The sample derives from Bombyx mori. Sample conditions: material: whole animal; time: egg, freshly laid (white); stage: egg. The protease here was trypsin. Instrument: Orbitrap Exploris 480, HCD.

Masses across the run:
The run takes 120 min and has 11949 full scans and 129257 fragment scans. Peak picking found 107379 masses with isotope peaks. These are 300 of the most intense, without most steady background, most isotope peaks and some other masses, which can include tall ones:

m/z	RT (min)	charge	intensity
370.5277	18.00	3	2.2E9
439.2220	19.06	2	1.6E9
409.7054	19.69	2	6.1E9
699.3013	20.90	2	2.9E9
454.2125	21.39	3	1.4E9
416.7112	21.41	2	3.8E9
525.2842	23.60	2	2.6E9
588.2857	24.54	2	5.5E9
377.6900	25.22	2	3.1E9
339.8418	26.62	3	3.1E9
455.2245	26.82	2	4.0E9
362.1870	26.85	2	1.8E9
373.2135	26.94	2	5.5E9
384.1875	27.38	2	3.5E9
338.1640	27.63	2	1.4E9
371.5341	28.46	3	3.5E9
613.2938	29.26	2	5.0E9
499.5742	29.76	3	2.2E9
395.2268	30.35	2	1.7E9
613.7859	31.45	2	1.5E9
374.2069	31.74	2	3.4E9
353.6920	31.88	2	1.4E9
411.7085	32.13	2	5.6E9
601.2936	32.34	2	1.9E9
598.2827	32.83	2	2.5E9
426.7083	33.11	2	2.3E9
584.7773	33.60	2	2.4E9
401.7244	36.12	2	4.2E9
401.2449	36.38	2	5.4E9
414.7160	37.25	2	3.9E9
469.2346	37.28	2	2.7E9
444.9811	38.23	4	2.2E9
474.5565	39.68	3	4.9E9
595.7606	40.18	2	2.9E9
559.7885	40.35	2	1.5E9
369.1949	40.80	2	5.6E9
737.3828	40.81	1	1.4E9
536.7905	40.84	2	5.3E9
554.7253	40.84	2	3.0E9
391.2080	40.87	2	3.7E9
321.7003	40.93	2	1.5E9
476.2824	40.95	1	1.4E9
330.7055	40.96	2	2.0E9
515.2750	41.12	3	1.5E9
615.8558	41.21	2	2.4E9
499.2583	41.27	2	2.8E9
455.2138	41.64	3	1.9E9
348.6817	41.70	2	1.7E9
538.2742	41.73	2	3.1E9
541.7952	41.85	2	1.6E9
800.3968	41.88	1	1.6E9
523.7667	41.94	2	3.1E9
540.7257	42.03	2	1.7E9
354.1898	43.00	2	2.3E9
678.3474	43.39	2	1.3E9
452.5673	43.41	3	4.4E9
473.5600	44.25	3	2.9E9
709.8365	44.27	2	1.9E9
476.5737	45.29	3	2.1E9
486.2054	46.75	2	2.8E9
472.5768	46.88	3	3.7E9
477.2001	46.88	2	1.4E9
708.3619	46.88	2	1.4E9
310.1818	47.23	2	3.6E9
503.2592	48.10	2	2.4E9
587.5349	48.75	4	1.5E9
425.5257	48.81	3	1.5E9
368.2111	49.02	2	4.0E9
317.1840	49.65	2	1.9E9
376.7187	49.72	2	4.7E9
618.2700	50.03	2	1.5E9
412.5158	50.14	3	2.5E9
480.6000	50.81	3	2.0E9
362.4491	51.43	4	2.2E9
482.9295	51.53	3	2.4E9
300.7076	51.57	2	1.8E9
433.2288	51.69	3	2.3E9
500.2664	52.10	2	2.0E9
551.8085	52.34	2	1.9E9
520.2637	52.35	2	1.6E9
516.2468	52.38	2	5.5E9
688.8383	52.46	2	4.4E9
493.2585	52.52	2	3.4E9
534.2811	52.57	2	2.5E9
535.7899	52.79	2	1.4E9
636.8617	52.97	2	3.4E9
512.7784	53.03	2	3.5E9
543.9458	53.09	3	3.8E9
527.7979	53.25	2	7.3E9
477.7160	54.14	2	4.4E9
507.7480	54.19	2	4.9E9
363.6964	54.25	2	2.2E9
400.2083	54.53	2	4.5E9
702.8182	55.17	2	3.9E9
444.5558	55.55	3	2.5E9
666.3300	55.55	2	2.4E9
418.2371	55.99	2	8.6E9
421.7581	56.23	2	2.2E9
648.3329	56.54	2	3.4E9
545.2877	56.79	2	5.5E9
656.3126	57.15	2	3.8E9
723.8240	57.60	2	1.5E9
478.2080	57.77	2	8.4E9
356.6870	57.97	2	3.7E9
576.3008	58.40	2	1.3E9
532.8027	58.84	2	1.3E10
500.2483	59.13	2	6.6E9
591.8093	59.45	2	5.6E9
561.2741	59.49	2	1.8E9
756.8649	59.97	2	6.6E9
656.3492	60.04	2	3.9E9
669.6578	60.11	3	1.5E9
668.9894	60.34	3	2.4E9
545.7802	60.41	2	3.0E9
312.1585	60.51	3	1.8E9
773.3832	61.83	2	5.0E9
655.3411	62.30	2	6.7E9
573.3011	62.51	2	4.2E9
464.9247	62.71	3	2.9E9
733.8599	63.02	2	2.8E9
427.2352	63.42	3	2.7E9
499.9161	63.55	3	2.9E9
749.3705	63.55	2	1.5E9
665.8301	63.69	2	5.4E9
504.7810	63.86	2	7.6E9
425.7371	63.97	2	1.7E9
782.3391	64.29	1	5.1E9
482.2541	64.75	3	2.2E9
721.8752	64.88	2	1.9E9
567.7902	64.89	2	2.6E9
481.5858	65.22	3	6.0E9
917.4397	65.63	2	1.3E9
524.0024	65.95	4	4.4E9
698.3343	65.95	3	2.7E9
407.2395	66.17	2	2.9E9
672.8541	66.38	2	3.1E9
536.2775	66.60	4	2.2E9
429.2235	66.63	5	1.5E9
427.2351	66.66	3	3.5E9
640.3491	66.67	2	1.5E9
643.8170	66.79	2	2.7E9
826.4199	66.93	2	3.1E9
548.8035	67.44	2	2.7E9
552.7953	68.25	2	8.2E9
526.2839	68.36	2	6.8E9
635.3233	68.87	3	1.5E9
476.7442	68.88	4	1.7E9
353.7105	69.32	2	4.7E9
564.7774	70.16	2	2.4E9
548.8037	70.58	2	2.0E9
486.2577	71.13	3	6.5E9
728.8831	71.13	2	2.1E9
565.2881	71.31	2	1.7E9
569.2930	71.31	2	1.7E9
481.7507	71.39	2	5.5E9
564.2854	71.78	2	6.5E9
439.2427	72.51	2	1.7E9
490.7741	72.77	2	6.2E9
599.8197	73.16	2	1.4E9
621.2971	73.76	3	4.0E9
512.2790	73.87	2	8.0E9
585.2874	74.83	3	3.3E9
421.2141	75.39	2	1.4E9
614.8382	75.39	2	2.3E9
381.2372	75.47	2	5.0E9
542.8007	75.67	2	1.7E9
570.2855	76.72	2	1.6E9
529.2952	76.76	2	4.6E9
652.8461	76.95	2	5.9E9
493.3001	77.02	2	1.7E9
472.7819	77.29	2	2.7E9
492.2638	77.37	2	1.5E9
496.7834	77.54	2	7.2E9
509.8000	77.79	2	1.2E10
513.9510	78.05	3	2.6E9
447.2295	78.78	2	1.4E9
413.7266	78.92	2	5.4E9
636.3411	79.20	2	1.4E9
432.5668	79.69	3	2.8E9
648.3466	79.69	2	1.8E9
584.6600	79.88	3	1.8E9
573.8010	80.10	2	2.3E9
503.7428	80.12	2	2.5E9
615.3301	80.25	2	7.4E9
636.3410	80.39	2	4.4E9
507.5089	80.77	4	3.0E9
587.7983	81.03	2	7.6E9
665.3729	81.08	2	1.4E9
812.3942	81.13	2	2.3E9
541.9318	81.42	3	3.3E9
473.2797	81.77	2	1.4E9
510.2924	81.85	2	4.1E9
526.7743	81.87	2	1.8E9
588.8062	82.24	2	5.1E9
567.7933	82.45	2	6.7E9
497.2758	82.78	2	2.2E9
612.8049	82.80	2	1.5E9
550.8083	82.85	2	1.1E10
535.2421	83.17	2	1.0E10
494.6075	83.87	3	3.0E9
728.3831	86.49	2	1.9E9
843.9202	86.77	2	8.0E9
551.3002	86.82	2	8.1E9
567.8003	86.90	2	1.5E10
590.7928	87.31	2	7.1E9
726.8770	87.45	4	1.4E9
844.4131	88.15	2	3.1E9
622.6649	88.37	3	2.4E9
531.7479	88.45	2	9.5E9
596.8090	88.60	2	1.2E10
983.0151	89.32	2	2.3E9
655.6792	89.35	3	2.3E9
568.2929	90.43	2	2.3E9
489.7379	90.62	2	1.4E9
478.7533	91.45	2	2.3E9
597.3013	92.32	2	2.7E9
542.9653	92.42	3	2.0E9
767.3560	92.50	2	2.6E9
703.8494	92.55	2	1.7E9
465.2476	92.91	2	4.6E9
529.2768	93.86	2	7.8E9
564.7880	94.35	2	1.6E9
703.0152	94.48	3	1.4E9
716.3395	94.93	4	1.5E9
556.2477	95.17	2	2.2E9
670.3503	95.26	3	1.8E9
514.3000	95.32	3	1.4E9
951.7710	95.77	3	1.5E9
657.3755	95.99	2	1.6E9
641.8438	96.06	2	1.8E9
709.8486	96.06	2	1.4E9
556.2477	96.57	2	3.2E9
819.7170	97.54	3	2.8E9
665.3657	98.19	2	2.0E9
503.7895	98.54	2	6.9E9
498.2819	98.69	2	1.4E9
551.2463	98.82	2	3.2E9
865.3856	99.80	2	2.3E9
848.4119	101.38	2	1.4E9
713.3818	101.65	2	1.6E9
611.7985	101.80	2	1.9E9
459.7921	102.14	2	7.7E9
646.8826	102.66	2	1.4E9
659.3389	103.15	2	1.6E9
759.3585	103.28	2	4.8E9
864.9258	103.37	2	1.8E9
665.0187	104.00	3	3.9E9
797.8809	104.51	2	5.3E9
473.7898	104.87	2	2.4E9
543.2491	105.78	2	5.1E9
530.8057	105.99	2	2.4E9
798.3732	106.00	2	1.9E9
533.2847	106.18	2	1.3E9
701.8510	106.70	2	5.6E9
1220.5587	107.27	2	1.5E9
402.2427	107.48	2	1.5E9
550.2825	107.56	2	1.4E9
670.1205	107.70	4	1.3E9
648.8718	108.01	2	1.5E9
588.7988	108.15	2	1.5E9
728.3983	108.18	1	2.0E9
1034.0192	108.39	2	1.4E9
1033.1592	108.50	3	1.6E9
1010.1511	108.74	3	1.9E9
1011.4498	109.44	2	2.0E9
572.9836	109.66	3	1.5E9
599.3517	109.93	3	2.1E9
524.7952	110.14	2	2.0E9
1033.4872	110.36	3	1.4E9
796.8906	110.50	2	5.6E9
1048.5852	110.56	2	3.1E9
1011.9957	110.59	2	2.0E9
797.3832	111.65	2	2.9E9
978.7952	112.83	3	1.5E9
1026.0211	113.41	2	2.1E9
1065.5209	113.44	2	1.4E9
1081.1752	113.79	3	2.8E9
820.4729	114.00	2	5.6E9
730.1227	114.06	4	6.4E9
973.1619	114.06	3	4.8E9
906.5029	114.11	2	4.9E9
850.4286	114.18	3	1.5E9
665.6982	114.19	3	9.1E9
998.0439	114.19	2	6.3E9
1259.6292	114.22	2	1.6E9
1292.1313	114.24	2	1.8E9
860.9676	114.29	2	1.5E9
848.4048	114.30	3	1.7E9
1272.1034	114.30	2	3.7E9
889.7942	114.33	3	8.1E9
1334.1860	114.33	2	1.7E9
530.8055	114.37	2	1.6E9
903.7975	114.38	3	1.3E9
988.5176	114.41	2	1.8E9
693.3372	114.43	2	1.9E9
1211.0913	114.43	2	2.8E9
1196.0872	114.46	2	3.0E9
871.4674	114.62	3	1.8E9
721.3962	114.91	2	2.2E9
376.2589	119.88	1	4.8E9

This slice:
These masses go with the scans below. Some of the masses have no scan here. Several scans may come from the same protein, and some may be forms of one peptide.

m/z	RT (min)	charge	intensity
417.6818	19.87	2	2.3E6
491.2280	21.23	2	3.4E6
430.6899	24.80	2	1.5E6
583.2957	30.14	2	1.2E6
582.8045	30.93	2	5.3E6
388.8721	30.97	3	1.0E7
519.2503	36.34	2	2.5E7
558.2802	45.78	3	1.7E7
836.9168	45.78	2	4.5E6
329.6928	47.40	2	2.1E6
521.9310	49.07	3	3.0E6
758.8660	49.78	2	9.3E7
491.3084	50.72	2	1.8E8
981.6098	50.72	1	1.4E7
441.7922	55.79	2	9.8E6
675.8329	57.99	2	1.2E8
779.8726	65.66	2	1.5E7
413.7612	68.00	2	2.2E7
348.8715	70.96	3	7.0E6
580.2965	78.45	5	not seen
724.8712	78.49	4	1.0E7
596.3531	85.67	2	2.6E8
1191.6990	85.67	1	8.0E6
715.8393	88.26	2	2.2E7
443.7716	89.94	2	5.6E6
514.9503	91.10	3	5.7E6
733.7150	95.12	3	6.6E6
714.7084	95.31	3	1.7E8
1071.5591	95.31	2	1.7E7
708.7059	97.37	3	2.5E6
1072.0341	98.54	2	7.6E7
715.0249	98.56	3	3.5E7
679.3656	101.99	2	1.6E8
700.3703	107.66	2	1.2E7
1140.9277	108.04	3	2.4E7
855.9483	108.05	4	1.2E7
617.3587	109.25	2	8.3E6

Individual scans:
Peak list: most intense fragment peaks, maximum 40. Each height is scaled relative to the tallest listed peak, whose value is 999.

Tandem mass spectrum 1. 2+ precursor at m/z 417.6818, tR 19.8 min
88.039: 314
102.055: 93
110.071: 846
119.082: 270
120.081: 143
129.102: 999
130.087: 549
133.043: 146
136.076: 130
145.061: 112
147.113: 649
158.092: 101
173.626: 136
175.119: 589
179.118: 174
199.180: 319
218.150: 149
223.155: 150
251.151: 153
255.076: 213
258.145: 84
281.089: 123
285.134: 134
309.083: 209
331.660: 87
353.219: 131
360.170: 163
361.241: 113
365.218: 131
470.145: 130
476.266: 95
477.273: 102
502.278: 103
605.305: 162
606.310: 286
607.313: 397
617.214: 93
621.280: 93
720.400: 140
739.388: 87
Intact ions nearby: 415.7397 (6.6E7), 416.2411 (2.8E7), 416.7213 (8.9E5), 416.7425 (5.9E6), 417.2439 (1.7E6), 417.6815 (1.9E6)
Annotation: {"y1-H2O": 129.102, "H immonium": 110.071, "y1": 147.113, "y1-NH3": 130.087, "a1": 88.039, "y6 2+": 360.170, "y2": 218.150, "C(cam) immonium": 133.043, "F immonium": 120.081, "y3": 365.218, "b4": 470.145, "a2": 145.061, "y4": 502.278, "b5": 617.214, "y5 2+": 331.660}
Sequences that fit:
1. DGC(+57.02)HFAK - confident, 99%
From: Fructose-bisphosphate aldolase (ALD, Q1HPN7)

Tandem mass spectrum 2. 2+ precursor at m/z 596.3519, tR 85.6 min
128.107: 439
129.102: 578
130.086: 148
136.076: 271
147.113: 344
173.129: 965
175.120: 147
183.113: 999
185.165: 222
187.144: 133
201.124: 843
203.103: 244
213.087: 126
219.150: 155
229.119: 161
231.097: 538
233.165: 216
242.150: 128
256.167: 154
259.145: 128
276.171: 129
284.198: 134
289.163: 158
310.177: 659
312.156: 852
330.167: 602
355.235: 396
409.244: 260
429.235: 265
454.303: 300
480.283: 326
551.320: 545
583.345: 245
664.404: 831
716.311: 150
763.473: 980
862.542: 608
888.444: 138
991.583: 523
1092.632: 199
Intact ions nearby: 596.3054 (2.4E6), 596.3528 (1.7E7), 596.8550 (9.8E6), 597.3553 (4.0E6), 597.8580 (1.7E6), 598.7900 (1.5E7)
Annotation: {"b2-H2O": 183.113, "y7": 763.473, "a2": 173.129, "b3-H2O": 312.156, "b2": 201.124, "y6": 664.404, "y2": 310.177, "y8": 862.542, "b3": 330.167, "y1-H2O": 129.102, "y5": 551.320, "internal-TE": 231.097, "y9": 991.583, "internal-VLAA": 355.235, "y1": 147.113, "y4": 480.283, "Y immonium": 136.076, "b4": 429.235, "y3": 409.244, "internal-TE-CO": 203.103, "y10": 1092.632, "internal-EV": 229.119, "internal-LAA": 256.167, "y1-NH3": 130.086, "internal-VLA": 284.198, "internal-AAV": 242.150, "internal-TE-H2O": 213.087}
Sequences that fit:
1. VTEVVLAAVYK - confident, 99%
From: Fructose-bisphosphate aldolase (ALD, Q1HPN7)

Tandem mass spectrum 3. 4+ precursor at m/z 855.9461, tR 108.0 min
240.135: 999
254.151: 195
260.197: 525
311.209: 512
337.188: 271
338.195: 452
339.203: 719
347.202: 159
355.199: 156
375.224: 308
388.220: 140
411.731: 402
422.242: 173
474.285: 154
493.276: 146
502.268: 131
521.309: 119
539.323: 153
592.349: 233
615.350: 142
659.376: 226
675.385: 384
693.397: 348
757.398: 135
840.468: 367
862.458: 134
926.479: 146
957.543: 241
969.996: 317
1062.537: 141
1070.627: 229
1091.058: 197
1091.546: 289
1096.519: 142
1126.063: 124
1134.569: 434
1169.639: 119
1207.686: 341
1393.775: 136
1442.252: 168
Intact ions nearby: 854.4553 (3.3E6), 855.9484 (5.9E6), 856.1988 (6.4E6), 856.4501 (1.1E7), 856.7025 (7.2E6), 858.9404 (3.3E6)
Annotation: {"internal-PAA": 240.135, "internal-VPAA": 339.203, "y2": 260.197, "y22 2+": 1134.569, "b8-H2O": 675.385, "b8": 693.397, "y11": 1207.686, "y18 2+": 969.996, "y3": 375.224, "y9": 957.543, "y10": 1070.627, "y6": 659.376, "y21 2+": 1091.058, "internal-VPG": 254.151, "b5-H2O": 422.242, "internal-PGVT": 355.199, "b6": 539.323, "y17 2+": 926.479, "internal-PAAVPG": 493.276, "internal-PGVTFL": 615.350, "y20 2+": 1062.537, "y13": 1393.775, "internal-PGVTF": 502.268, "y22-NH3 2+": 1126.063, "b6-H2O": 521.309}
Sequences that fit:
1. TVPAAVPGVTFLSGGQSEEEASVHLNAINAVDLK - probable, 90%
From: Fructose-bisphosphate aldolase (ALD, Q1HPN7)

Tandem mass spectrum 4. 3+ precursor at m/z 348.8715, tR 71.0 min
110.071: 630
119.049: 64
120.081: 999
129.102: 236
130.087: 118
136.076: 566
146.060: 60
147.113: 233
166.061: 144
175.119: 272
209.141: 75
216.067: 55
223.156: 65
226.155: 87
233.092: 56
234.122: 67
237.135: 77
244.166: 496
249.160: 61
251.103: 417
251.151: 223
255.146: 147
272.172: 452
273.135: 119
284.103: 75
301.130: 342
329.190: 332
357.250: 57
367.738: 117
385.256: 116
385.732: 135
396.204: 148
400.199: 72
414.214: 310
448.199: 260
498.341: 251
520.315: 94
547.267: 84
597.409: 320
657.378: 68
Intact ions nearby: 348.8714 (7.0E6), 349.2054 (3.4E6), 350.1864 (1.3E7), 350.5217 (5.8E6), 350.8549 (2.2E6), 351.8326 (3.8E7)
Annotation: {"F immonium": 120.081, "H immonium": 110.071, "Y immonium": 136.076, "y2": 272.172, "internal-YH": 301.130, "y5": 597.409, "y1": 175.119, "b3": 448.199, "y4": 498.341, "y2-NH3": 255.146, "internal-YH-CO": 273.135, "y6 2+": 367.738, "y3": 385.256, "b4": 547.267, "internal-HV": 237.135, "internal-HV-CO": 209.141, "internal-YHV": 400.199}
Sequences that fit:
1. FYHVLIPR - confident, 99%
From: Protein YIPF (732908, Q1HQ68)

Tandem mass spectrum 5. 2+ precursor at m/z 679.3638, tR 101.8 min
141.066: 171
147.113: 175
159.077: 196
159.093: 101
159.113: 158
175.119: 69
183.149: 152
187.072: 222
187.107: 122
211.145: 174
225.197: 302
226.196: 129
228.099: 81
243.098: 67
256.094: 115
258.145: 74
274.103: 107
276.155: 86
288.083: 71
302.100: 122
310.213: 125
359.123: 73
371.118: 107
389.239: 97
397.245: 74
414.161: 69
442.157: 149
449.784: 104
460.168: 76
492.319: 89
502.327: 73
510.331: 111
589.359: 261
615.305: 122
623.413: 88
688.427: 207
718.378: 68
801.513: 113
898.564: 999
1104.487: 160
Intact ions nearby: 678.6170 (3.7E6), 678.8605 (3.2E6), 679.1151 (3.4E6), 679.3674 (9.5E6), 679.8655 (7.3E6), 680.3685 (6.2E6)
Annotation: {"y8": 898.564, "y5": 589.359, "b2": 187.072, "y6": 688.427, "a2": 159.077, "y1": 147.113, "internal-PL": 211.145, "internal-VS-CO": 159.113, "internal-PL-CO": 183.149, "b5-H2O": 442.157, "internal-PLV": 310.213, "internal-VS": 187.107, "b3": 302.100, "y7": 801.513, "internal-PLVSL": 510.331, "a3": 274.103, "y8 2+": 449.784, "y3": 389.239, "internal-PLVSLL": 623.413, "y2": 276.155, "b5": 460.168, "internal-PLVS": 397.245, "y2-H2O": 258.145, "b4": 359.123, "y4": 502.327, "internal-DDG": 288.083}
Sequences that fit:
1. ADDGTPLVSLLEK - confident, 99%
From: Fructose-bisphosphate aldolase (ALD, Q1HPN7)

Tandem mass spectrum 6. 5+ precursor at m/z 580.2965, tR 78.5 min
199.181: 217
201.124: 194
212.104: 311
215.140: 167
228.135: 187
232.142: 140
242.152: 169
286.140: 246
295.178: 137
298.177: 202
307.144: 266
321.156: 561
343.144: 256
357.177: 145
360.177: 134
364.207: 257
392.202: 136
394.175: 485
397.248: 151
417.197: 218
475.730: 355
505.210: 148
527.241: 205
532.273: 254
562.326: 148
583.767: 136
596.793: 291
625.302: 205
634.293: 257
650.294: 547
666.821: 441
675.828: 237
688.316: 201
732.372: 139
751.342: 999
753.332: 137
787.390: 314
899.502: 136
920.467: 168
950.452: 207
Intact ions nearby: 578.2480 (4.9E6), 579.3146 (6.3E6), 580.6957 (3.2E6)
Annotation: {"y7": 751.342, "y6": 650.294, "y3": 394.175, "b12-H2O 2+": 666.821, "b8 2+": 475.730, "b7": 787.390, "internal-PN": 212.104, "b10 2+": 596.793, "y2": 307.144, "internal-PNM": 343.144, "b9 2+": 532.273, "b12 2+": 675.828, "b8": 950.452, "b11 2+": 625.302, "b6": 688.316, "internal-VT": 201.124, "internal-LN": 228.135, "internal-TL": 215.140, "y4-NH3": 505.210, "b13 2+": 732.372}
Sequences that fit:
1. ALNDHHVYLEGTLLKPNMVTAGQSC(+57.02)K isolated at M+1 - probable, 90%
From: Fructose-bisphosphate aldolase (ALD, Q1HPN7)

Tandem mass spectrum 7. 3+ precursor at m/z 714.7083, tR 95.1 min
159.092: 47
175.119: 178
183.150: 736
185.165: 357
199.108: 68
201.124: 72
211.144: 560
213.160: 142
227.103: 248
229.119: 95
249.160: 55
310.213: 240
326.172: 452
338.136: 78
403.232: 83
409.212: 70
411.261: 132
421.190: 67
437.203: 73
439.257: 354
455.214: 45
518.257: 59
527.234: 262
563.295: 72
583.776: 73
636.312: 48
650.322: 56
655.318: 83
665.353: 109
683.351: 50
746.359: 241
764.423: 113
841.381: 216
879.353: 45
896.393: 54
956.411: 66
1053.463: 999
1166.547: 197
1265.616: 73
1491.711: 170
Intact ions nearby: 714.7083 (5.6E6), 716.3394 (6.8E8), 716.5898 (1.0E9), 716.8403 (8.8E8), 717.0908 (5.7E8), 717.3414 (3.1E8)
Annotation: {"y9": 1053.463, "internal-PI-CO": 183.150, "internal-PI": 211.144, "internal-VEP": 326.172, "a2": 185.165, "internal-PIVE": 439.257, "y9 2+": 527.234, "internal-EP": 227.103, "y13 2+": 746.359, "b3": 310.213, "y7": 841.381, "y10": 1166.547, "y1": 175.119, "y13": 1491.711, "b2": 213.160, "internal-PIVEPE": 665.353, "internal-VE": 229.119, "y5": 655.318, "y3": 403.232, "y11": 1265.616, "y10 2+": 583.776, "internal-VE-CO": 201.124, "internal-EP-CO": 199.108, "y7 2+": 421.190, "y8": 956.411, "y4": 518.257, "internal-VEPE": 455.214}
Sequences that fit:
1. IVPIVEPEVLPDGEHDLDR - confident, 99%
From: Fructose-bisphosphate aldolase (ALD, Q1HPN7)

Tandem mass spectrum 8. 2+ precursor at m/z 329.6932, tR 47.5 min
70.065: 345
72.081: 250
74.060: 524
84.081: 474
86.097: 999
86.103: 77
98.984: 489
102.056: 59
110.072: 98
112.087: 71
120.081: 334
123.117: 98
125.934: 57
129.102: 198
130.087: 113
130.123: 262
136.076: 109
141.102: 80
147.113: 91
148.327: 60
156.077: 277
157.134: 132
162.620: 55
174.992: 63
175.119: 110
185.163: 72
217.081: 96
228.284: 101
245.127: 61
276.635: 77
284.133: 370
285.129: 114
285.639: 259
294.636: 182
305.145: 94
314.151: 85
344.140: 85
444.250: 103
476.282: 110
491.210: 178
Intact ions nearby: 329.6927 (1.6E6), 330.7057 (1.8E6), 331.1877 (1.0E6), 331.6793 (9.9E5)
Annotation: none
Sequences that fit: unidentified

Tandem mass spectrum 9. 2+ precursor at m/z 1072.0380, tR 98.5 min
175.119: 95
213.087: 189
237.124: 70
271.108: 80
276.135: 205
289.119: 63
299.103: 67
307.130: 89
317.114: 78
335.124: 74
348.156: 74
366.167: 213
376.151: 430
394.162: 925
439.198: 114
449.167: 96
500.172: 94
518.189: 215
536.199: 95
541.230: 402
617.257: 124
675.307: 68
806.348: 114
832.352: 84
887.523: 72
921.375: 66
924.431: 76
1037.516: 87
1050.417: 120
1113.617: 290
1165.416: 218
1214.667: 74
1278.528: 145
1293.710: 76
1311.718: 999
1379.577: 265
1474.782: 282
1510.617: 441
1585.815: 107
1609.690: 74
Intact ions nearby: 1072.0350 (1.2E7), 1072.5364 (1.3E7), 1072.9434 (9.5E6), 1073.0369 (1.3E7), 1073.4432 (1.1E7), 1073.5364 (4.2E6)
Annotation: {"y11": 1311.718, "b3": 394.162, "b3-H2O": 376.151, "b4": 541.230, "y9": 1113.617, "y12": 1474.782, "a3": 366.167, "internal-FQ": 276.135, "b2-H2O": 213.087, "internal-YFQ": 439.198, "y13-NH3": 1585.815, "b6": 832.352, "y11-H2O": 1293.710, "y10": 1214.667, "y7": 887.523}
Sequences that fit:
1. (+42.01)-STYFQYPTPELQEELKK - probable, 90%
From: Fructose-bisphosphate aldolase (ALD, Q1HPN7)

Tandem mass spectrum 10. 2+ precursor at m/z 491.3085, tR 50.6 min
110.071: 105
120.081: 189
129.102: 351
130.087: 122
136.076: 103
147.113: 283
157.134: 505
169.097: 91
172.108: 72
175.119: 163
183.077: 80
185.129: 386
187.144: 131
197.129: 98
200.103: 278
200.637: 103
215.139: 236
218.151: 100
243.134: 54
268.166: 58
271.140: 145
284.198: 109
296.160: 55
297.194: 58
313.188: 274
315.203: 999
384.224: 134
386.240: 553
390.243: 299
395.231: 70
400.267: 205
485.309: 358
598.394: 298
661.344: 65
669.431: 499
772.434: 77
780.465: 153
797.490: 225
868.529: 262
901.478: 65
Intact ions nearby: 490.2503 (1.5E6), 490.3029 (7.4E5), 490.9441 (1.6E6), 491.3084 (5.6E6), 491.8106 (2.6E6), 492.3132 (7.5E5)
Annotation: {"y3": 315.203, "y4": 386.240, "a2": 157.134, "y7": 669.431, "b2": 185.129, "y5": 485.309, "y1-H2O": 129.102, "y6": 598.394, "y1": 147.113, "internal-AQ": 200.103, "b3": 313.188, "y9": 868.529, "y8": 797.490, "y8-NH3": 780.465, "internal-AQA": 271.140, "b4": 384.224, "y1-NH3": 130.087, "internal-AIV": 284.198, "y2": 218.151, "internal-AP": 169.097, "internal-AQ-CO": 172.108, "y3-H2O": 297.194, "internal-VAP": 268.166, "b3-NH3": 296.160}
Sequences that fit:
1. IAQAIVAPAK - confident, 99%
From: Fructose-bisphosphate aldolase (ALD, Q1HPN7)

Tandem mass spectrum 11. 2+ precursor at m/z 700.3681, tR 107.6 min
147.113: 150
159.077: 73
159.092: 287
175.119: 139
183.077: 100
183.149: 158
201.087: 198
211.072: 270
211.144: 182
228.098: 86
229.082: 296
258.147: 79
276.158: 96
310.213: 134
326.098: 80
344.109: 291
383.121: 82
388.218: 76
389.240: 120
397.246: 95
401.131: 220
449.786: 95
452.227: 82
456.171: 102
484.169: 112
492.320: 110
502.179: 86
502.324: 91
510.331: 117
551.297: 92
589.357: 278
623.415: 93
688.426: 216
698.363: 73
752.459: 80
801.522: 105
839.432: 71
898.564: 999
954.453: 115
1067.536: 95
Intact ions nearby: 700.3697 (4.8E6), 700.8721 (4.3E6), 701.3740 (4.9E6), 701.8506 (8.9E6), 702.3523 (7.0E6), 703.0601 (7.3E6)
Compared with scan 5, this peptide measures about 42.01 Da heavier. Recurring here: that scan's y1, y2, y3, y4, y5, y6, y8 and y8 2+. Moved by the same mass: scan 5's b2 to 229.082, b3 to 344.109, b4 to 401.131, b5 to 502.179.
Annotation: {"y8": 898.564, "b2": 229.082, "b3": 344.109, "y5": 589.357, "b2-H2O": 211.072, "b4": 401.131, "y6": 688.426, "a2": 201.087, "internal-PL": 211.144, "internal-PL-CO": 183.149, "y1": 147.113, "internal-PLV": 310.213, "y3": 389.240, "internal-PLVSL": 510.331, "b5-H2O": 484.169, "y2": 276.158, "y8 2+": 449.786, "internal-PLVS": 397.246, "internal-PLVSLL": 623.415, "y4": 502.324, "b5": 502.179, "b4-H2O": 383.121, "b3-H2O": 326.098, "y2-H2O": 258.147, "internal-GT": 159.077}
Sequences that fit:
1. (+42.01)-ADDGTPLVSLLEK - probable, 85%
From: Fructose-bisphosphate aldolase (ALD, Q1HPN7)

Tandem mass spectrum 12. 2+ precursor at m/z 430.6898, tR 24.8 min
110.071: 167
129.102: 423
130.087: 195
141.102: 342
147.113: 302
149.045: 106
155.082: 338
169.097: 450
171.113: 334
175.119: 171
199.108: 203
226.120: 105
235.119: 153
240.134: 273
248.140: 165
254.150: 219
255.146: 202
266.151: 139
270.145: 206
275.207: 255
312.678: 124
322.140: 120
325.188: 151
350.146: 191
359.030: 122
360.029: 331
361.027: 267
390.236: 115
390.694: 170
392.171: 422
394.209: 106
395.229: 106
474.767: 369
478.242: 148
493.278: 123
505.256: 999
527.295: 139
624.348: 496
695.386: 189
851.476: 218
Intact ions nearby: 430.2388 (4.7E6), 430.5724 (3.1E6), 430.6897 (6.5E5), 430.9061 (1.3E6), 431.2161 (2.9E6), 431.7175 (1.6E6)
Annotation: none
Sequences that fit: no confident match

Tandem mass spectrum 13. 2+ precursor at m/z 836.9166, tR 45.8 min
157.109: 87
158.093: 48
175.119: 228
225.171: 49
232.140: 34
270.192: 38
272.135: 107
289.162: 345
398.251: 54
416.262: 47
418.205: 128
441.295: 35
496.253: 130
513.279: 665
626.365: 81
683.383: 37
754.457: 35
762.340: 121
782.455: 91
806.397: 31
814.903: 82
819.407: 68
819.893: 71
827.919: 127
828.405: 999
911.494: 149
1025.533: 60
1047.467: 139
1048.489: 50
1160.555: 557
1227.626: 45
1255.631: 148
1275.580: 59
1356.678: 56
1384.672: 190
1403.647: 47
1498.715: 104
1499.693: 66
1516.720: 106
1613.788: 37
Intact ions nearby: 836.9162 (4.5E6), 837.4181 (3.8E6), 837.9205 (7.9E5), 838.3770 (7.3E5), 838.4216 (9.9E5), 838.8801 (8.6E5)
Annotation: {"prec-NH3 2+": 828.405, "b4": 513.279, "y10": 1160.555, "y2": 289.162, "y1": 175.119, "b12": 1384.672, "b8": 911.494, "b11": 1255.631, "y9": 1047.467, "b4-NH3": 496.253, "y3": 418.205, "prec-H2O 2+": 827.919, "y6": 762.340, "y2-NH3": 272.135, "y13": 1516.720, "b13": 1498.715, "b7": 782.455, "y1-H2O": 157.109, "b5": 626.365, "y13-NH3": 1499.693, "b9": 1025.533, "y11": 1275.580, "a12": 1356.678, "b3": 398.251, "y1-NH3": 158.093, "y12": 1403.647, "a11": 1227.626, "b2": 270.192, "b6": 683.383, "a7": 754.457}
Sequences that fit:
1. RLQDIGVENTEENR - confident, 99%
From: Fructose-bisphosphate aldolase (ALD, Q1HPN7)

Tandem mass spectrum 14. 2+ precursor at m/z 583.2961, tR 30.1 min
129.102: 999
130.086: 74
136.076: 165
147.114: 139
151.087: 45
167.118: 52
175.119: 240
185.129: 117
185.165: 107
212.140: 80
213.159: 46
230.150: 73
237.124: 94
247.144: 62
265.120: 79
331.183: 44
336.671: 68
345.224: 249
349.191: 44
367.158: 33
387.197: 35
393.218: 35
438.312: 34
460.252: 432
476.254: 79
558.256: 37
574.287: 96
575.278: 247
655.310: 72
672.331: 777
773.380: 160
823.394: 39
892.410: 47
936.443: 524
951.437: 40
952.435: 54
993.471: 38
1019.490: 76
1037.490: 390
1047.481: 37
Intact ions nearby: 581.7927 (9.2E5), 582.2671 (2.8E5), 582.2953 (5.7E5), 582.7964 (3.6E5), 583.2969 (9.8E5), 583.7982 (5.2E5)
Annotation: {"y6": 672.331, "y8": 936.443, "y4": 460.252, "y9": 1037.490, "y3": 345.224, "y5": 575.278, "y1": 175.119, "Y immonium": 136.076, "y7": 773.380, "prec-H2O 2+": 574.287, "internal-TY-CO": 237.124, "b2-H2O": 212.140, "internal-TY": 265.120, "b4-H2O": 476.254, "y9-H2O": 1019.490, "b2": 230.150, "y6-NH3": 655.310, "y6 2+": 336.671, "y5-NH3": 558.256, "y7 2+": 387.197, "b3": 393.218}
Sequences that fit:
1. KTYTPN(+0.98)DVAR - confident, 98%
From: Fructose-bisphosphate aldolase (ALD, Q1HPN7)

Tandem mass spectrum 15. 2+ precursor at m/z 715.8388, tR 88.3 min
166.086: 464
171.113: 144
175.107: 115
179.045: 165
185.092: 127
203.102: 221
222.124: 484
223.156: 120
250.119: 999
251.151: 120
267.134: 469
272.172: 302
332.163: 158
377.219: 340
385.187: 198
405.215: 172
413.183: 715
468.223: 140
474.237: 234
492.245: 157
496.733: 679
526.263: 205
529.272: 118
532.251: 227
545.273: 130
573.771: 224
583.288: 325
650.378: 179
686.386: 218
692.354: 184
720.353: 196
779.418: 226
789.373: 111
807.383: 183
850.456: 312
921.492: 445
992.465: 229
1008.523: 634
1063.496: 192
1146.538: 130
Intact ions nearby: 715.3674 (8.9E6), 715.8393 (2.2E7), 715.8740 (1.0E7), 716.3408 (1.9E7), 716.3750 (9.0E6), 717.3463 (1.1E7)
Annotation: none
Sequences that fit: unidentified

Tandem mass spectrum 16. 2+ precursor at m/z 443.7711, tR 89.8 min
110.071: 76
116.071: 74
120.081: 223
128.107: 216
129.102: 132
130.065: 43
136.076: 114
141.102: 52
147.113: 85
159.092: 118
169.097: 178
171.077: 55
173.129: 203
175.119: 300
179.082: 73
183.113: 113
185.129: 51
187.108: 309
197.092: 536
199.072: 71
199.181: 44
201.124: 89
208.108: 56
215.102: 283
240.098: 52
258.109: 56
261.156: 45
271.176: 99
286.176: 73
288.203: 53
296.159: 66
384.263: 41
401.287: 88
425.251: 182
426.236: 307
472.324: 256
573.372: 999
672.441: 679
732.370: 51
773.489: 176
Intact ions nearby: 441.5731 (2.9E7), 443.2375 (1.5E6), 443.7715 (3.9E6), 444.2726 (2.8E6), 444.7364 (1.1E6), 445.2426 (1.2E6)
Annotation: {"y5": 573.372, "y6": 672.441, "b2-H2O": 197.092, "a2": 187.108, "y1": 175.119, "b2": 215.102, "y4": 472.324, "internal-TV-CO": 173.129, "y7": 773.489, "internal-TV-H2O": 183.113, "y2-NH3": 271.176, "internal-TV": 201.124, "y3": 401.287, "a3": 286.176, "b3-H2O": 296.159, "y2": 288.203, "internal-AL": 185.129, "y3-NH3": 384.263}
Sequences that fit:
1. (+42.01)-ATVTALLR - probable, 90%
From: Fructose-bisphosphate aldolase (ALD, Q1HPN7)

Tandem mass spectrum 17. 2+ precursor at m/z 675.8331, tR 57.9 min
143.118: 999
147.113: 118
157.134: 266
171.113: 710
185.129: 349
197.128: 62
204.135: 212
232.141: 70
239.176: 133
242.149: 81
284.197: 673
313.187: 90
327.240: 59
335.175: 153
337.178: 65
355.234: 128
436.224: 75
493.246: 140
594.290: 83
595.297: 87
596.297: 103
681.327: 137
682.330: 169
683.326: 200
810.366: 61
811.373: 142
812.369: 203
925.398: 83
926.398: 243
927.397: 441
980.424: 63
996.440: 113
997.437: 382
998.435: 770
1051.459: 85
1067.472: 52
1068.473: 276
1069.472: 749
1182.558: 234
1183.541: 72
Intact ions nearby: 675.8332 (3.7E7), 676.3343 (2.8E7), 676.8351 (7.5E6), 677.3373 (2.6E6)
Annotation: {"a2": 143.118, "b2": 171.113, "b3": 284.197, "internal-LA": 185.129, "internal-LA-CO": 157.134, "y2": 204.135, "y3": 335.175, "y5": 493.246, "y7": 681.327, "b4": 355.234, "y1": 147.113, "y10": 996.440, "y6": 594.290, "y9": 925.398, "y4": 436.224, "y8": 810.366, "a4": 327.240, "y11": 1067.472}
Sequences that fit:
1. GILAADESTGTMGK - confident, 99%
From: Fructose-bisphosphate aldolase (ALD, Q1HPN7)

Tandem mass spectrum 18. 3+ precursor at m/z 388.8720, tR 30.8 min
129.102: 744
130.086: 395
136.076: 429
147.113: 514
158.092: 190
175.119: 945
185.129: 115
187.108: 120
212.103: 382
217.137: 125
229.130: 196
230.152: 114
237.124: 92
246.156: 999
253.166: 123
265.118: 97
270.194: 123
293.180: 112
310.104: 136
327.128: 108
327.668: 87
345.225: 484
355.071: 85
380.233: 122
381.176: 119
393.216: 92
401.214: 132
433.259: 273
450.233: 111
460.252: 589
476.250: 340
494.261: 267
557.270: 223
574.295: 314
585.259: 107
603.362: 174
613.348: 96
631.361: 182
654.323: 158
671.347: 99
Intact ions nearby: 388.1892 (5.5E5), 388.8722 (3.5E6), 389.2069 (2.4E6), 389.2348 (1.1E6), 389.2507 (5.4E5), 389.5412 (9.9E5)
Relative to scan 14, the neutral mass is about 0.98 Da lighter. Shared peaks include that scan's b2, b3, y1, y3 and y4. Moved by the same mass: that scan's y5 to 574.295, y6 to 671.347.
Annotation: {"y2": 246.156, "y1": 175.119, "y4": 460.252, "y3": 345.225, "Y immonium": 136.076, "internal-PN": 212.103, "b4-H2O": 476.250, "y5": 574.295, "b4": 494.261, "y5-NH3": 557.270, "y2-NH3": 229.130, "y1-NH3": 158.092, "y6-NH3": 654.323, "b2": 230.152, "internal-PND": 327.128, "y6": 671.347, "internal-TY": 265.118, "internal-TY-CO": 237.124, "b3": 393.216, "y6-NH3 2+": 327.668}
Sequences that fit:
1. KTYTPNDVAR - confident, 99%
From: Fructose-bisphosphate aldolase (ALD, Q1HPN7)

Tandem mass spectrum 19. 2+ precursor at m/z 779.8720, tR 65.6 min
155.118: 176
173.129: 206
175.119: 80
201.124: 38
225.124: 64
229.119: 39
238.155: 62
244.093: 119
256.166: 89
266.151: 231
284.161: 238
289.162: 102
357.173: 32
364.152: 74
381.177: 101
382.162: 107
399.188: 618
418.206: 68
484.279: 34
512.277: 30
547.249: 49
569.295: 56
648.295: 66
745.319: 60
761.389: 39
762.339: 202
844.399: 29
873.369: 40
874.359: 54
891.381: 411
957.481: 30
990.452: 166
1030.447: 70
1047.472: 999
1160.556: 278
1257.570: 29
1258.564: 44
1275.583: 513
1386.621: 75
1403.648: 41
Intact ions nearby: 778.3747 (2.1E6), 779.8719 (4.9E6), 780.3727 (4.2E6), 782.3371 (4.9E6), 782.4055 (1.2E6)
Against scan 13, the neutral mass is about 114.09 Da lighter. The peaks in common include that scan's y1, y2, y3, y6, y9, y10, y11 and y12. Moved by the same mass: that scan's b3 to 284.161 (b2 here), b4 to 399.188 (b3 here), b5 to 512.277 (b4 here), b6 to 569.295 (b5 here).
Annotation: {"y9": 1047.472, "b3": 399.188, "y11": 1275.583, "y7": 891.381, "y10": 1160.556, "b2": 284.161, "b2-H2O": 266.151, "y6": 762.339, "y8": 990.452, "internal-QD": 244.093, "b3-NH3": 382.162, "y2": 289.162, "b3-H2O": 381.177, "a2": 256.166, "y1": 175.119, "y12-NH3": 1386.621, "y9-NH3": 1030.447, "y3": 418.206, "y5": 648.295, "y6-NH3": 745.319, "b5": 569.295, "y7-NH3": 874.359, "y4": 547.249, "y11-NH3": 1258.564, "y12": 1403.648, "y7-H2O": 873.369, "internal-DI": 229.119, "internal-DI-CO": 201.124, "a4": 484.279, "b4": 512.277, "y11-H2O": 1257.570}
Sequences that fit:
1. (+42.01)-LQDIGVENTEENR - likely, 70%
From: Fructose-bisphosphate aldolase (ALD, Q1HPN7), if the peptide is right

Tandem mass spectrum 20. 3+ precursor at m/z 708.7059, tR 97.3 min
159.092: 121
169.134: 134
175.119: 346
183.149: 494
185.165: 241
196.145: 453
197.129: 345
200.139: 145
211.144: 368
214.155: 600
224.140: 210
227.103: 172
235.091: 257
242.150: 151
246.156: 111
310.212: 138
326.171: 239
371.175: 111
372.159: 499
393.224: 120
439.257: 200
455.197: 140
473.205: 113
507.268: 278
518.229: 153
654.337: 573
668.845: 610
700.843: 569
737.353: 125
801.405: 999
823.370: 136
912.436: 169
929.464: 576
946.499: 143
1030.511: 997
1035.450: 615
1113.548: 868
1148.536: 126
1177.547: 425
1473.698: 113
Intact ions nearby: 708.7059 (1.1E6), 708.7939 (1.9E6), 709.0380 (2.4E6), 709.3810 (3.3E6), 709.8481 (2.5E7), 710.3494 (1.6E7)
Annotation: {"y9": 1035.450, "y1": 175.119, "a2": 185.165, "y9 2+": 518.229, "b3": 310.212, "y7": 823.370, "y10": 1148.536, "y13 2+": 737.353, "y13": 1473.698}
Sequences that fit:
1. IVPIVEPEVLPDGEHDLD(-18.01)R - unlikely, 15%
2. IVPIVEPEVLPDGEHD(-18.01)LDR - unlikely, 15%
3. IVPIVEPEVLPDGE(-18.01)HDLDR - unlikely, 5%
From: Fructose-bisphosphate aldolase (ALD, Q1HPN7), if the peptide is right

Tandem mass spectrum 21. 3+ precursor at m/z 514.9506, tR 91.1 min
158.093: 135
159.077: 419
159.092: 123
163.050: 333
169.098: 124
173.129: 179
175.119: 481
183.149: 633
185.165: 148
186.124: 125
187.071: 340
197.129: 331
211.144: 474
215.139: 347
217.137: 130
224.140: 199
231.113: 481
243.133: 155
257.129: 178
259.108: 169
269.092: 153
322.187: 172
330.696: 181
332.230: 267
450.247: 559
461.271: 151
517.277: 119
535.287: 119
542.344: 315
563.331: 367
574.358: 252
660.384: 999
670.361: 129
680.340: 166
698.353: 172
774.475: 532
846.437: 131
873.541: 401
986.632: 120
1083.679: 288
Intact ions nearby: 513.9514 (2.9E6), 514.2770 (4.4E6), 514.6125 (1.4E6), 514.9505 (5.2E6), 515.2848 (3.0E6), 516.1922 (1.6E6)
Against scan 5, the neutral mass is about 185.12 Da heavier. The peaks in common include scan 5's b2. Moved by the same mass: that scan's y1 to 332.230 (y2 here), y2 to 461.271 (y3 here), y3 to 574.358 (y4 here), y5 to 774.475 (y6 here), y6 to 873.541 (y7 here).
Annotation: {"y6": 774.475, "a2": 159.077, "y7": 873.541, "b2": 187.071, "y9 2+": 542.344, "y9": 1083.679, "y2": 332.230, "y4": 574.358, "y3": 461.271, "y8": 986.632}
Sequences that fit:
1. ADDGTPLVSLLEK(+57.02)K - likely, 65%
2. ADDGTPLVSLLEKK(+57.02) - unlikely, 10%
From: Fructose-bisphosphate aldolase (ALD, Q1HPN7), if the peptide is right

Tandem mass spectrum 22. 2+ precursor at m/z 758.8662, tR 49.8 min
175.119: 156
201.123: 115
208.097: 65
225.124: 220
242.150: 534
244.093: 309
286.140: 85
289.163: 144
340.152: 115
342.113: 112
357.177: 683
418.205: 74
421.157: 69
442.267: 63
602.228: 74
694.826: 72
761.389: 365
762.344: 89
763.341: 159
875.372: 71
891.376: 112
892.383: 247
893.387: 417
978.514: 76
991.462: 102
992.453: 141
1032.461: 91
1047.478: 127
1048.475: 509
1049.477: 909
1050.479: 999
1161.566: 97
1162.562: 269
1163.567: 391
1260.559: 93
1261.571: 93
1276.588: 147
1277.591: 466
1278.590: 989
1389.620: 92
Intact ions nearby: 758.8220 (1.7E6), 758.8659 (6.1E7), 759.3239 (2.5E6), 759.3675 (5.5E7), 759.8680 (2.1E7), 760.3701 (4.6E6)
Relative to scan 13, this peptide measures about 156.10 Da lighter. The peaks in common include that scan's y1, y2, y3, y6 and y9. Moved by the same mass: that scan's b3 to 242.150 (b2 here), b4 to 357.177 (b3 here).
Annotation: {"b3": 357.177, "b2": 242.150, "b2-NH3": 225.124, "y1": 175.119, "y2": 289.163, "y9": 1047.478, "b3-NH3": 340.152, "y7": 891.376, "y6": 762.344, "internal-DIG": 286.140, "y3": 418.205}
Sequences that fit:
1. LQDIGVENTEENR - confident, 99%
From: Fructose-bisphosphate aldolase (ALD, Q1HPN7)

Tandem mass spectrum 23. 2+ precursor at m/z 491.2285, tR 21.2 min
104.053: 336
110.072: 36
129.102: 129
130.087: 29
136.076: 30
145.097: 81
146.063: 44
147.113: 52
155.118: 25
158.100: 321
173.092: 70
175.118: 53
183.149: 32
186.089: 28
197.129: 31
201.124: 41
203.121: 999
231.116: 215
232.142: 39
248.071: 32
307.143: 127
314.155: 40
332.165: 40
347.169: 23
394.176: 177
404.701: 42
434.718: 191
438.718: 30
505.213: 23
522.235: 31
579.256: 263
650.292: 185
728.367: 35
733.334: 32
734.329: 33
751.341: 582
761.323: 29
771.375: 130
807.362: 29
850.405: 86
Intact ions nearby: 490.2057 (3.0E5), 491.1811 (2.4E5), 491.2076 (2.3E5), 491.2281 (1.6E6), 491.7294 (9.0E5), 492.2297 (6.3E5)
Annotation: {"a2": 203.121, "y7": 751.341, "M immonium": 104.053, "y5": 579.256, "b2": 231.116, "y6": 650.292, "y3": 394.176, "y1-H2O": 129.102, "y2": 307.143, "y8": 850.405, "internal-TA-CO": 145.097, "internal-TA": 173.092, "y1": 147.113, "internal-VT": 201.124, "b3": 332.165, "b3-H2O": 314.155, "internal-SC(+57.02)": 248.071, "y7-H2O": 733.334, "y4": 522.235, "y1-NH3": 130.087, "internal-GQ": 186.089, "y4-NH3": 505.213}
Sequences that fit:
1. MVTAGQSC(+57.02)K - confident, 99%
From: Fructose-bisphosphate aldolase (ALD, Q1HPN7)

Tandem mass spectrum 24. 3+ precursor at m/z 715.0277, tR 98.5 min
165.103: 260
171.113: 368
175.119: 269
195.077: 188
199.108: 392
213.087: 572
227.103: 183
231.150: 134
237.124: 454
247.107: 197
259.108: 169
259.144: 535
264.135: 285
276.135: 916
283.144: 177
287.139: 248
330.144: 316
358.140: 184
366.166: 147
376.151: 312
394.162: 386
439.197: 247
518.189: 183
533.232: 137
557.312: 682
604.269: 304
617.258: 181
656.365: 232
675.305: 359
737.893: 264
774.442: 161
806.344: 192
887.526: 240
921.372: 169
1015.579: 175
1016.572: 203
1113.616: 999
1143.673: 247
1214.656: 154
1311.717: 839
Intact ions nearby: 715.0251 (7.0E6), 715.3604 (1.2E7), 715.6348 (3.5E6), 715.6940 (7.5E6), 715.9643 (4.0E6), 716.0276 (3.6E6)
Same neutral mass as scan 9, at another charge and at about the same time. The peaks in common include that scan's b3, y7, y9, y10 and y11.
Annotation: {"y9": 1113.616, "internal-FQ": 276.135, "y11": 1311.717, "y9 2+": 557.312, "b2-H2O": 213.087, "internal-PT": 199.108, "b3": 394.162, "internal-PT-CO": 171.113, "b3-H2O": 376.151, "y12 2+": 737.893, "internal-YFQ": 439.197, "y7": 887.526, "y11 2+": 656.365, "y8": 1016.572, "internal-PE": 227.103, "y6": 774.442, "y10": 1214.656, "a3": 366.166}
Sequences that fit:
1. (+42.01)-STYFQYPTPELQEELKK - confident, 99%
From: Fructose-bisphosphate aldolase (ALD, Q1HPN7)

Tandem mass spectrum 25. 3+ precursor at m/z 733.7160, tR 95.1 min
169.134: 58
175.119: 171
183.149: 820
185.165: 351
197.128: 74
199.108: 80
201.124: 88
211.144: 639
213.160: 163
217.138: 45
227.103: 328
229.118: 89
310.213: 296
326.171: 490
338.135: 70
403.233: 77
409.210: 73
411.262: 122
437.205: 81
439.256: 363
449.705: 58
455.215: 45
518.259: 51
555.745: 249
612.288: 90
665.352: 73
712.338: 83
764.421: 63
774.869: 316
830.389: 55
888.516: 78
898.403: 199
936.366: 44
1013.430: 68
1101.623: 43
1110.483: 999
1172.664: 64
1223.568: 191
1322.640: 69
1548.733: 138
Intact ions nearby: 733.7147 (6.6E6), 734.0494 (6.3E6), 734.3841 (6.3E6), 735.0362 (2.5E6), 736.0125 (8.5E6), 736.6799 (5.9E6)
Compared with scan 7, this peptide measures about 57.02 Da heavier. The peaks in common include that scan's b2, b3, y1, y3 and y4. Moved by the same mass, divided by the ion's charge: that scan's y5 to 712.338, y7 to 898.403, y7 2+ to 449.705, y8 to 1013.430, y9 to 1110.483.
Annotation: {"y9": 1110.483, "internal-PI-CO": 183.149, "internal-PI": 211.144, "internal-VEP": 326.171, "internal-PIVE": 439.256, "a2": 185.165, "internal-EP": 227.103, "y13 2+": 774.869, "b3": 310.213, "y9 2+": 555.745, "y7": 898.403, "y10": 1223.568, "y1": 175.119, "b2": 213.160, "y13": 1548.733, "y10 2+": 612.288, "internal-VE": 229.118, "internal-VE-CO": 201.124, "y5": 712.338, "internal-EP-CO": 199.108, "y3": 403.233, "internal-VP": 197.128, "internal-PIVEPE": 665.352, "y11": 1322.640, "y8": 1013.430, "y7 2+": 449.705, "internal-VP-CO": 169.134, "y14-H2O 2+": 830.389, "y4": 518.259, "internal-VEPE": 455.215}
Sequences that fit:
1. IVPIVEPEVLPDGEH(+57.02)DLDR - probable, 90%
From: Fructose-bisphosphate aldolase (ALD, Q1HPN7)

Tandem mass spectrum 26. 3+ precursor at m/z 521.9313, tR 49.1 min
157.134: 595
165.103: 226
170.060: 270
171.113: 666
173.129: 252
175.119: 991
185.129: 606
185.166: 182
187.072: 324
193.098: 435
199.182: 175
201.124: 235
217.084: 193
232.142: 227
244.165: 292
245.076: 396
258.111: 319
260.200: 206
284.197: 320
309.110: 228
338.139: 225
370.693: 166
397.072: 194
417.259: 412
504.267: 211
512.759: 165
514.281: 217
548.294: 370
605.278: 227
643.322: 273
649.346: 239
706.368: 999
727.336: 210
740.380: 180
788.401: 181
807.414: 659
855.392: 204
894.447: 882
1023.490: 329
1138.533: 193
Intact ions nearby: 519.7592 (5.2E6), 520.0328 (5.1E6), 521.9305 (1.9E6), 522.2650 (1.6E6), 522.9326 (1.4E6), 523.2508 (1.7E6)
Relative to scan 17, the neutral mass is about 213.12 Da heavier. The peaks in common include scan 17's b2 and b3. Moved by the same mass: that scan's y2 to 417.259 (y3 here), y3 to 548.294 (y4 here), y4 to 649.346 (y5 here), y5 to 706.368 (y6 here), y6 to 807.414 (y7 here).
Annotation: {"y6": 706.368, "y1": 175.119, "y8": 894.447, "b2": 171.113, "y7": 807.414, "internal-LA": 185.129, "internal-LA-CO": 157.134, "y3": 417.259, "internal-DE": 245.076, "y4": 548.294, "y9": 1023.490, "internal-AD": 187.072, "b3": 284.197, "internal-AAD": 258.111, "y5": 649.346, "y11 2+": 605.278, "internal-ES": 217.084}
Sequences that fit:
1. GILAADESTGTMGK(+57.02)R - likely, 70%
From: Fructose-bisphosphate aldolase (ALD, Q1HPN7), if the peptide is right

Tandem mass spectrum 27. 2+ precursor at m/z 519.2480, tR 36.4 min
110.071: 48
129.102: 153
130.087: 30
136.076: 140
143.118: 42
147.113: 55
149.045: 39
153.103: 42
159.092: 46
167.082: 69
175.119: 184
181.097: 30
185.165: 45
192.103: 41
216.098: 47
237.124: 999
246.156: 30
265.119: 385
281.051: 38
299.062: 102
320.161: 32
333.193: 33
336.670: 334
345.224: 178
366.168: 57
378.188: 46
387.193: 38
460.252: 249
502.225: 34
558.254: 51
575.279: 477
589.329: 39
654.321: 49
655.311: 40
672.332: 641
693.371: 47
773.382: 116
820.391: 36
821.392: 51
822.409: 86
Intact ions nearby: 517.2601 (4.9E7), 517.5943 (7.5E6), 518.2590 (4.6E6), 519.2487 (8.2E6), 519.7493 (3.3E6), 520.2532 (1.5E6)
Compared with scan 14, this peptide measures about 128.10 Da lighter. The peaks in common include scan 14's y1, y3, y4, y5, y6, y6 2+, y7 and y7 2+. Moved by the same mass: that scan's b3 to 265.119 (b2 here).
Annotation: {"a2": 237.124, "y6": 672.332, "y5": 575.279, "b2": 265.119, "y6 2+": 336.670, "y4": 460.252, "y1": 175.119, "y3": 345.224, "Y immonium": 136.076, "y7": 773.382, "b3": 366.168, "y5-NH3": 558.254, "y6-H2O": 654.321, "y7-H2O 2+": 378.188, "y6-NH3": 655.311, "y7 2+": 387.193, "y2": 246.156}
Sequences that fit:
1. TYTPN(+0.98)DVAR - confident, 99%
From: Fructose-bisphosphate aldolase (ALD, Q1HPN7)

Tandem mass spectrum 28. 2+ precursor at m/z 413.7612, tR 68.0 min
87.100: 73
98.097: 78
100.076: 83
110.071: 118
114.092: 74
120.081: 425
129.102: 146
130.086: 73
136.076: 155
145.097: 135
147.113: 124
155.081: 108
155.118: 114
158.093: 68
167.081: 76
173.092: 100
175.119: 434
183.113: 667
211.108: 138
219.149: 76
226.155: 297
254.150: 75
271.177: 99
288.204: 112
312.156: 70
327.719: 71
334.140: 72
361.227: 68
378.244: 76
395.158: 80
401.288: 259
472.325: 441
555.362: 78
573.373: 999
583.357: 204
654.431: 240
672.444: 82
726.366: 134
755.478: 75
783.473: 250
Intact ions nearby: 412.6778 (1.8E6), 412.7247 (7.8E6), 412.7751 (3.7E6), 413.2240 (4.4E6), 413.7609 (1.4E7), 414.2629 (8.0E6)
Annotation: {"y5": 573.373, "internal-T(-18.01)V": 183.113, "y4": 472.325, "y1": 175.119, "a3": 226.155, "y3": 401.288, "y6-H2O": 654.431, "internal-TA-CO": 145.097, "internal-T(-18.01)V-CO": 155.118, "y2": 288.204, "b2": 155.081, "internal-TA": 173.092, "y2-NH3": 271.177, "y6": 672.444, "y5-H2O": 555.362, "y7 2+": 378.244, "b3": 254.150, "y7": 755.478, "y6-H2O 2+": 327.719, "y1-NH3": 158.093}
Sequences that fit:
1. AT(-18.01)VTALLR - unlikely, 30%
2. ATVT(-18.01)ALLR - unlikely, 30%
From: Fructose-bisphosphate aldolase (ALD, Q1HPN7), if the peptide is right

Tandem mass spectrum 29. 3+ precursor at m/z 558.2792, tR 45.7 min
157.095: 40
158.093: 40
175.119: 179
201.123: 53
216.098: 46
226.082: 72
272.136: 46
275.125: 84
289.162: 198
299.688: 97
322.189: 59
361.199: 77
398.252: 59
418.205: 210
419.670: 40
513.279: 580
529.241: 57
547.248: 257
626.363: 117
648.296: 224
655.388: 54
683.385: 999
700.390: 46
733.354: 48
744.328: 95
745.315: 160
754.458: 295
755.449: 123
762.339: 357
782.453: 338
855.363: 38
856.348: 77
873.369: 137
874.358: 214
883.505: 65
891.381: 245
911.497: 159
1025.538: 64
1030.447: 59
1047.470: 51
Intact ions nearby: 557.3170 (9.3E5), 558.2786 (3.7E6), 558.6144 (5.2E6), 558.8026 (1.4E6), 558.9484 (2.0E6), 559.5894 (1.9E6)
Same neutral mass as scan 13, in a different charge state and at about the same time. Shared peaks include that scan's b7, b8, b9, y1, y2, y3, y6 and y9.
Annotation: {"b6": 683.385, "b4": 513.279, "y6": 762.339, "b7": 782.453, "a7": 754.458, "y4": 547.248, "y7": 891.381, "y5": 648.296, "y7-NH3": 874.358, "y3": 418.205, "y2": 289.162, "y1": 175.119, "y6-NH3": 745.315, "b8": 911.497, "y7-H2O": 873.369, "b5": 626.363, "y6-H2O": 744.328, "a8": 883.505, "b9": 1025.538, "b3": 398.252, "y9-NH3": 1030.447, "y4-H2O": 529.241, "a6": 655.388, "y9": 1047.470, "internal-NT": 216.098, "y2-NH3": 272.136, "y1-NH3": 158.093}
Sequences that fit:
1. RLQDIGVENTEENR - confident, 99%
From: Fructose-bisphosphate aldolase (ALD, Q1HPN7)

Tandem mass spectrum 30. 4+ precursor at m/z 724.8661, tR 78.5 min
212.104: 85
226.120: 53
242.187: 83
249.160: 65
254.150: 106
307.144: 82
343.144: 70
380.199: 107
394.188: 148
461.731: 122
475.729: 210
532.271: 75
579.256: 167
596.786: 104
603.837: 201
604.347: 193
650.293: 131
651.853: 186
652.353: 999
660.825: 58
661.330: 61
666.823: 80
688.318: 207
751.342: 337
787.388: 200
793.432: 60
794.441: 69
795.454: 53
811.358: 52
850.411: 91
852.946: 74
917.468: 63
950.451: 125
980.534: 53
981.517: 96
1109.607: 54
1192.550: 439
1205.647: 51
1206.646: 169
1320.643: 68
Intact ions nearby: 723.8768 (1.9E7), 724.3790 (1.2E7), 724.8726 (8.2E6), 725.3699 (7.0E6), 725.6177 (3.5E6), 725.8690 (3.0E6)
Relative to scan 23, this peptide measures about 1914.99 Da heavier. Recurring here: scan 23's y2, y5, y6, y7 and y8.
Annotation: {"y11": 1192.550, "y7": 751.342, "b8 2+": 475.729, "b6": 688.318, "b7": 787.388, "y5": 579.256, "y6": 650.293, "b8": 950.451, "y8": 850.411, "internal-PN": 212.104, "internal-LK": 242.187, "y2": 307.144, "b12-H2O 2+": 666.823, "b9 2+": 532.271, "internal-PNM": 343.144, "y12": 1320.643, "y17 2+": 917.468, "y12 2+ isotope": 661.330, "y12 2+": 660.825}
Sequences that fit:
1. ALNDHHVYLEGTLLKPNMVTAGQSC(+57.02)K - probable, 90%
From: Fructose-bisphosphate aldolase (ALD, Q1HPN7)

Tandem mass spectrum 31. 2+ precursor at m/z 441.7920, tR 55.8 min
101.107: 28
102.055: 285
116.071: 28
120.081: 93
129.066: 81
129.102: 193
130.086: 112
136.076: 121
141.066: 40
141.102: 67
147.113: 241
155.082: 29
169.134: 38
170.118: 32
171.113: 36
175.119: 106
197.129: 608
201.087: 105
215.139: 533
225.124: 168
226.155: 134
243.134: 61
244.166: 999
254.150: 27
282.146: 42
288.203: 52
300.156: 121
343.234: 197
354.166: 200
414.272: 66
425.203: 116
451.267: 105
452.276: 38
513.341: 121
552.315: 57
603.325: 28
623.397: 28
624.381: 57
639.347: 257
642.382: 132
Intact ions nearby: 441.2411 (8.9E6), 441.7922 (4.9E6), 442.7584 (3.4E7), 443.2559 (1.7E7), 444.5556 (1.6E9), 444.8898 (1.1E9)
Annotation: {"y1": 147.113, "y1-H2O": 129.102, "b4-H2O 2+": 226.155, "y1-NH3": 130.086, "y4": 414.272, "b6": 623.397, "K immonium": 101.107}
Sequences that fit:
1. K(+57.02)GIIPGIK - unlikely, 35%
From: Fructose-bisphosphate aldolase (ALD, Q1HPN7), if the peptide is right

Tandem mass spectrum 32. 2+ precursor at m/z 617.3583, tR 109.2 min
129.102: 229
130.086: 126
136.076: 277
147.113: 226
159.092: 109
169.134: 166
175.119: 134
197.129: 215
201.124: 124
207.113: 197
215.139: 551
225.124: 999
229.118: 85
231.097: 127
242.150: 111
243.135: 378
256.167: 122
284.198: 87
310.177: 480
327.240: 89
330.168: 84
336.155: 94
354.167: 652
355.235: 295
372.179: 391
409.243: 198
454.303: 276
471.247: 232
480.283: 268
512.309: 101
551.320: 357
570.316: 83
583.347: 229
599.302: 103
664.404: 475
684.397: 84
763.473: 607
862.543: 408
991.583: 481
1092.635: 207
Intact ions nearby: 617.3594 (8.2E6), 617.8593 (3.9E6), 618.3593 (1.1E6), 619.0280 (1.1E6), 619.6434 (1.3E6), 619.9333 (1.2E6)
Compared with scan 2, this peptide measures about 42.01 Da heavier. The peaks in common include that scan's y3, y4, y5, y6, y7, y8, y9 and y10. Shifted by that mass: that scan's b2 to 243.135, b3 to 372.179, b4 to 471.247.
Annotation: {"b2-H2O": 225.124, "b3-H2O": 354.167, "y7": 763.473, "a2": 215.139, "y9": 991.583, "y2": 310.177, "y6": 664.404, "y8": 862.543, "b3": 372.179, "b2": 243.135, "y5": 551.320, "internal-VLAA": 355.235, "Y immonium": 136.076, "y4": 480.283, "b4": 471.247, "y1-H2O": 129.102, "y1": 147.113, "y10": 1092.635, "y3": 409.243, "internal-TE": 231.097, "y1-NH3": 130.086, "internal-EV-CO": 201.124, "internal-LAA": 256.167, "internal-AAV": 242.150, "internal-VLA": 284.198, "internal-EV": 229.118, "internal-TEV": 330.168, "b5": 570.316}
Sequences that fit:
1. (+42.01)-VTEVVLAAVYK - probable, 85%
From: Fructose-bisphosphate aldolase (ALD, Q1HPN7)

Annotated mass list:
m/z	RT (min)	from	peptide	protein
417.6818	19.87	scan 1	DGC(+57.02)HFAK	ALD
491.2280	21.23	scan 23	MVTAGQSC(+57.02)K	ALD
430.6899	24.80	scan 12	unlabelled	-
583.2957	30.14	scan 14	KTYTPN(+0.98)DVAR	ALD
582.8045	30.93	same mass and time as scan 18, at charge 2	KTYTPNDVAR	ALD
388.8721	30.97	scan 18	KTYTPNDVAR	ALD
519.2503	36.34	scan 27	TYTPN(+0.98)DVAR	ALD
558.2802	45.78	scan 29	RLQDIGVENTEENR	ALD
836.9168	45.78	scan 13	RLQDIGVENTEENR	ALD
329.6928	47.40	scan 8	unlabelled	-
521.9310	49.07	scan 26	GILAADESTGTMGK(+57.02)R (uncertain)	ALD, if the peptide is right
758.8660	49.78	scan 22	LQDIGVENTEENR	ALD
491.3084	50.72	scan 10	IAQAIVAPAK	ALD
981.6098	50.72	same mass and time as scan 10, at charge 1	IAQAIVAPAK	ALD
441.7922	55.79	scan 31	K(+57.02)GIIPGIK (only a guess)	ALD, if the peptide is right
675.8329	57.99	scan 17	GILAADESTGTMGK	ALD
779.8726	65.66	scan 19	(+42.01)-LQDIGVENTEENR (uncertain)	ALD, if the peptide is right
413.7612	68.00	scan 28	AT(-18.01)VTALLR (only a guess)	ALD, if the peptide is right
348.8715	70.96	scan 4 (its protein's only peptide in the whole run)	FYHVLIPR	Protein YIPF (Q1HQ68) (rests on one peptide)
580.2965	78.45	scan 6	ALNDHHVYLEGTLLKPNMVTAGQSC(+57.02)K isolated at M+1	ALD
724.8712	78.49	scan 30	ALNDHHVYLEGTLLKPNMVTAGQSC(+57.02)K	ALD
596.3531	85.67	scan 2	VTEVVLAAVYK	ALD
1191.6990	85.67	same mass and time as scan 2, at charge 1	VTEVVLAAVYK	ALD
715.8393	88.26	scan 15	unlabelled	-
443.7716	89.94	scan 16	(+42.01)-ATVTALLR	ALD
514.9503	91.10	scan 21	ADDGTPLVSLLEK(+57.02)K (uncertain)	ALD, if the peptide is right
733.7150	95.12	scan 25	IVPIVEPEVLPDGEH(+57.02)DLDR	ALD
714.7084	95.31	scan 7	IVPIVEPEVLPDGEHDLDR	ALD
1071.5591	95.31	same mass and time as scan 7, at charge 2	IVPIVEPEVLPDGEHDLDR	ALD
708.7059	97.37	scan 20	IVPIVEPEVLPDGEHDLD(-18.01)R (only a guess)	ALD, if the peptide is right
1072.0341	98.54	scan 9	(+42.01)-STYFQYPTPELQEELKK	ALD
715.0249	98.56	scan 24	(+42.01)-STYFQYPTPELQEELKK	ALD
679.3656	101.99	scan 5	ADDGTPLVSLLEK	ALD
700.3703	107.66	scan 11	(+42.01)-ADDGTPLVSLLEK	ALD
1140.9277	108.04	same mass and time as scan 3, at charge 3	TVPAAVPGVTFLSGGQSEEEASVHLNAINAVDLK	ALD
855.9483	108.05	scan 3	TVPAAVPGVTFLSGGQSEEEASVHLNAINAVDLK	ALD
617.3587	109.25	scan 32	(+42.01)-VTEVVLAAVYK	ALD

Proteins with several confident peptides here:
- Scans 1, 2, 3, 5, 6, 7, 9, 10, 11, 13, 14, 16, 17, 18, 22, 23, 24, 25, 27, 29, 30 and 32: 15 peptides of Fructose-bisphosphate aldolase (ALD, Q1HPN7). These scans cover residues 2-56, 88-100, 141-147, 183-201 and 205-293 of its 364 residues. Scans 19, 20, 21, 26, 28 and 31 may belong here too.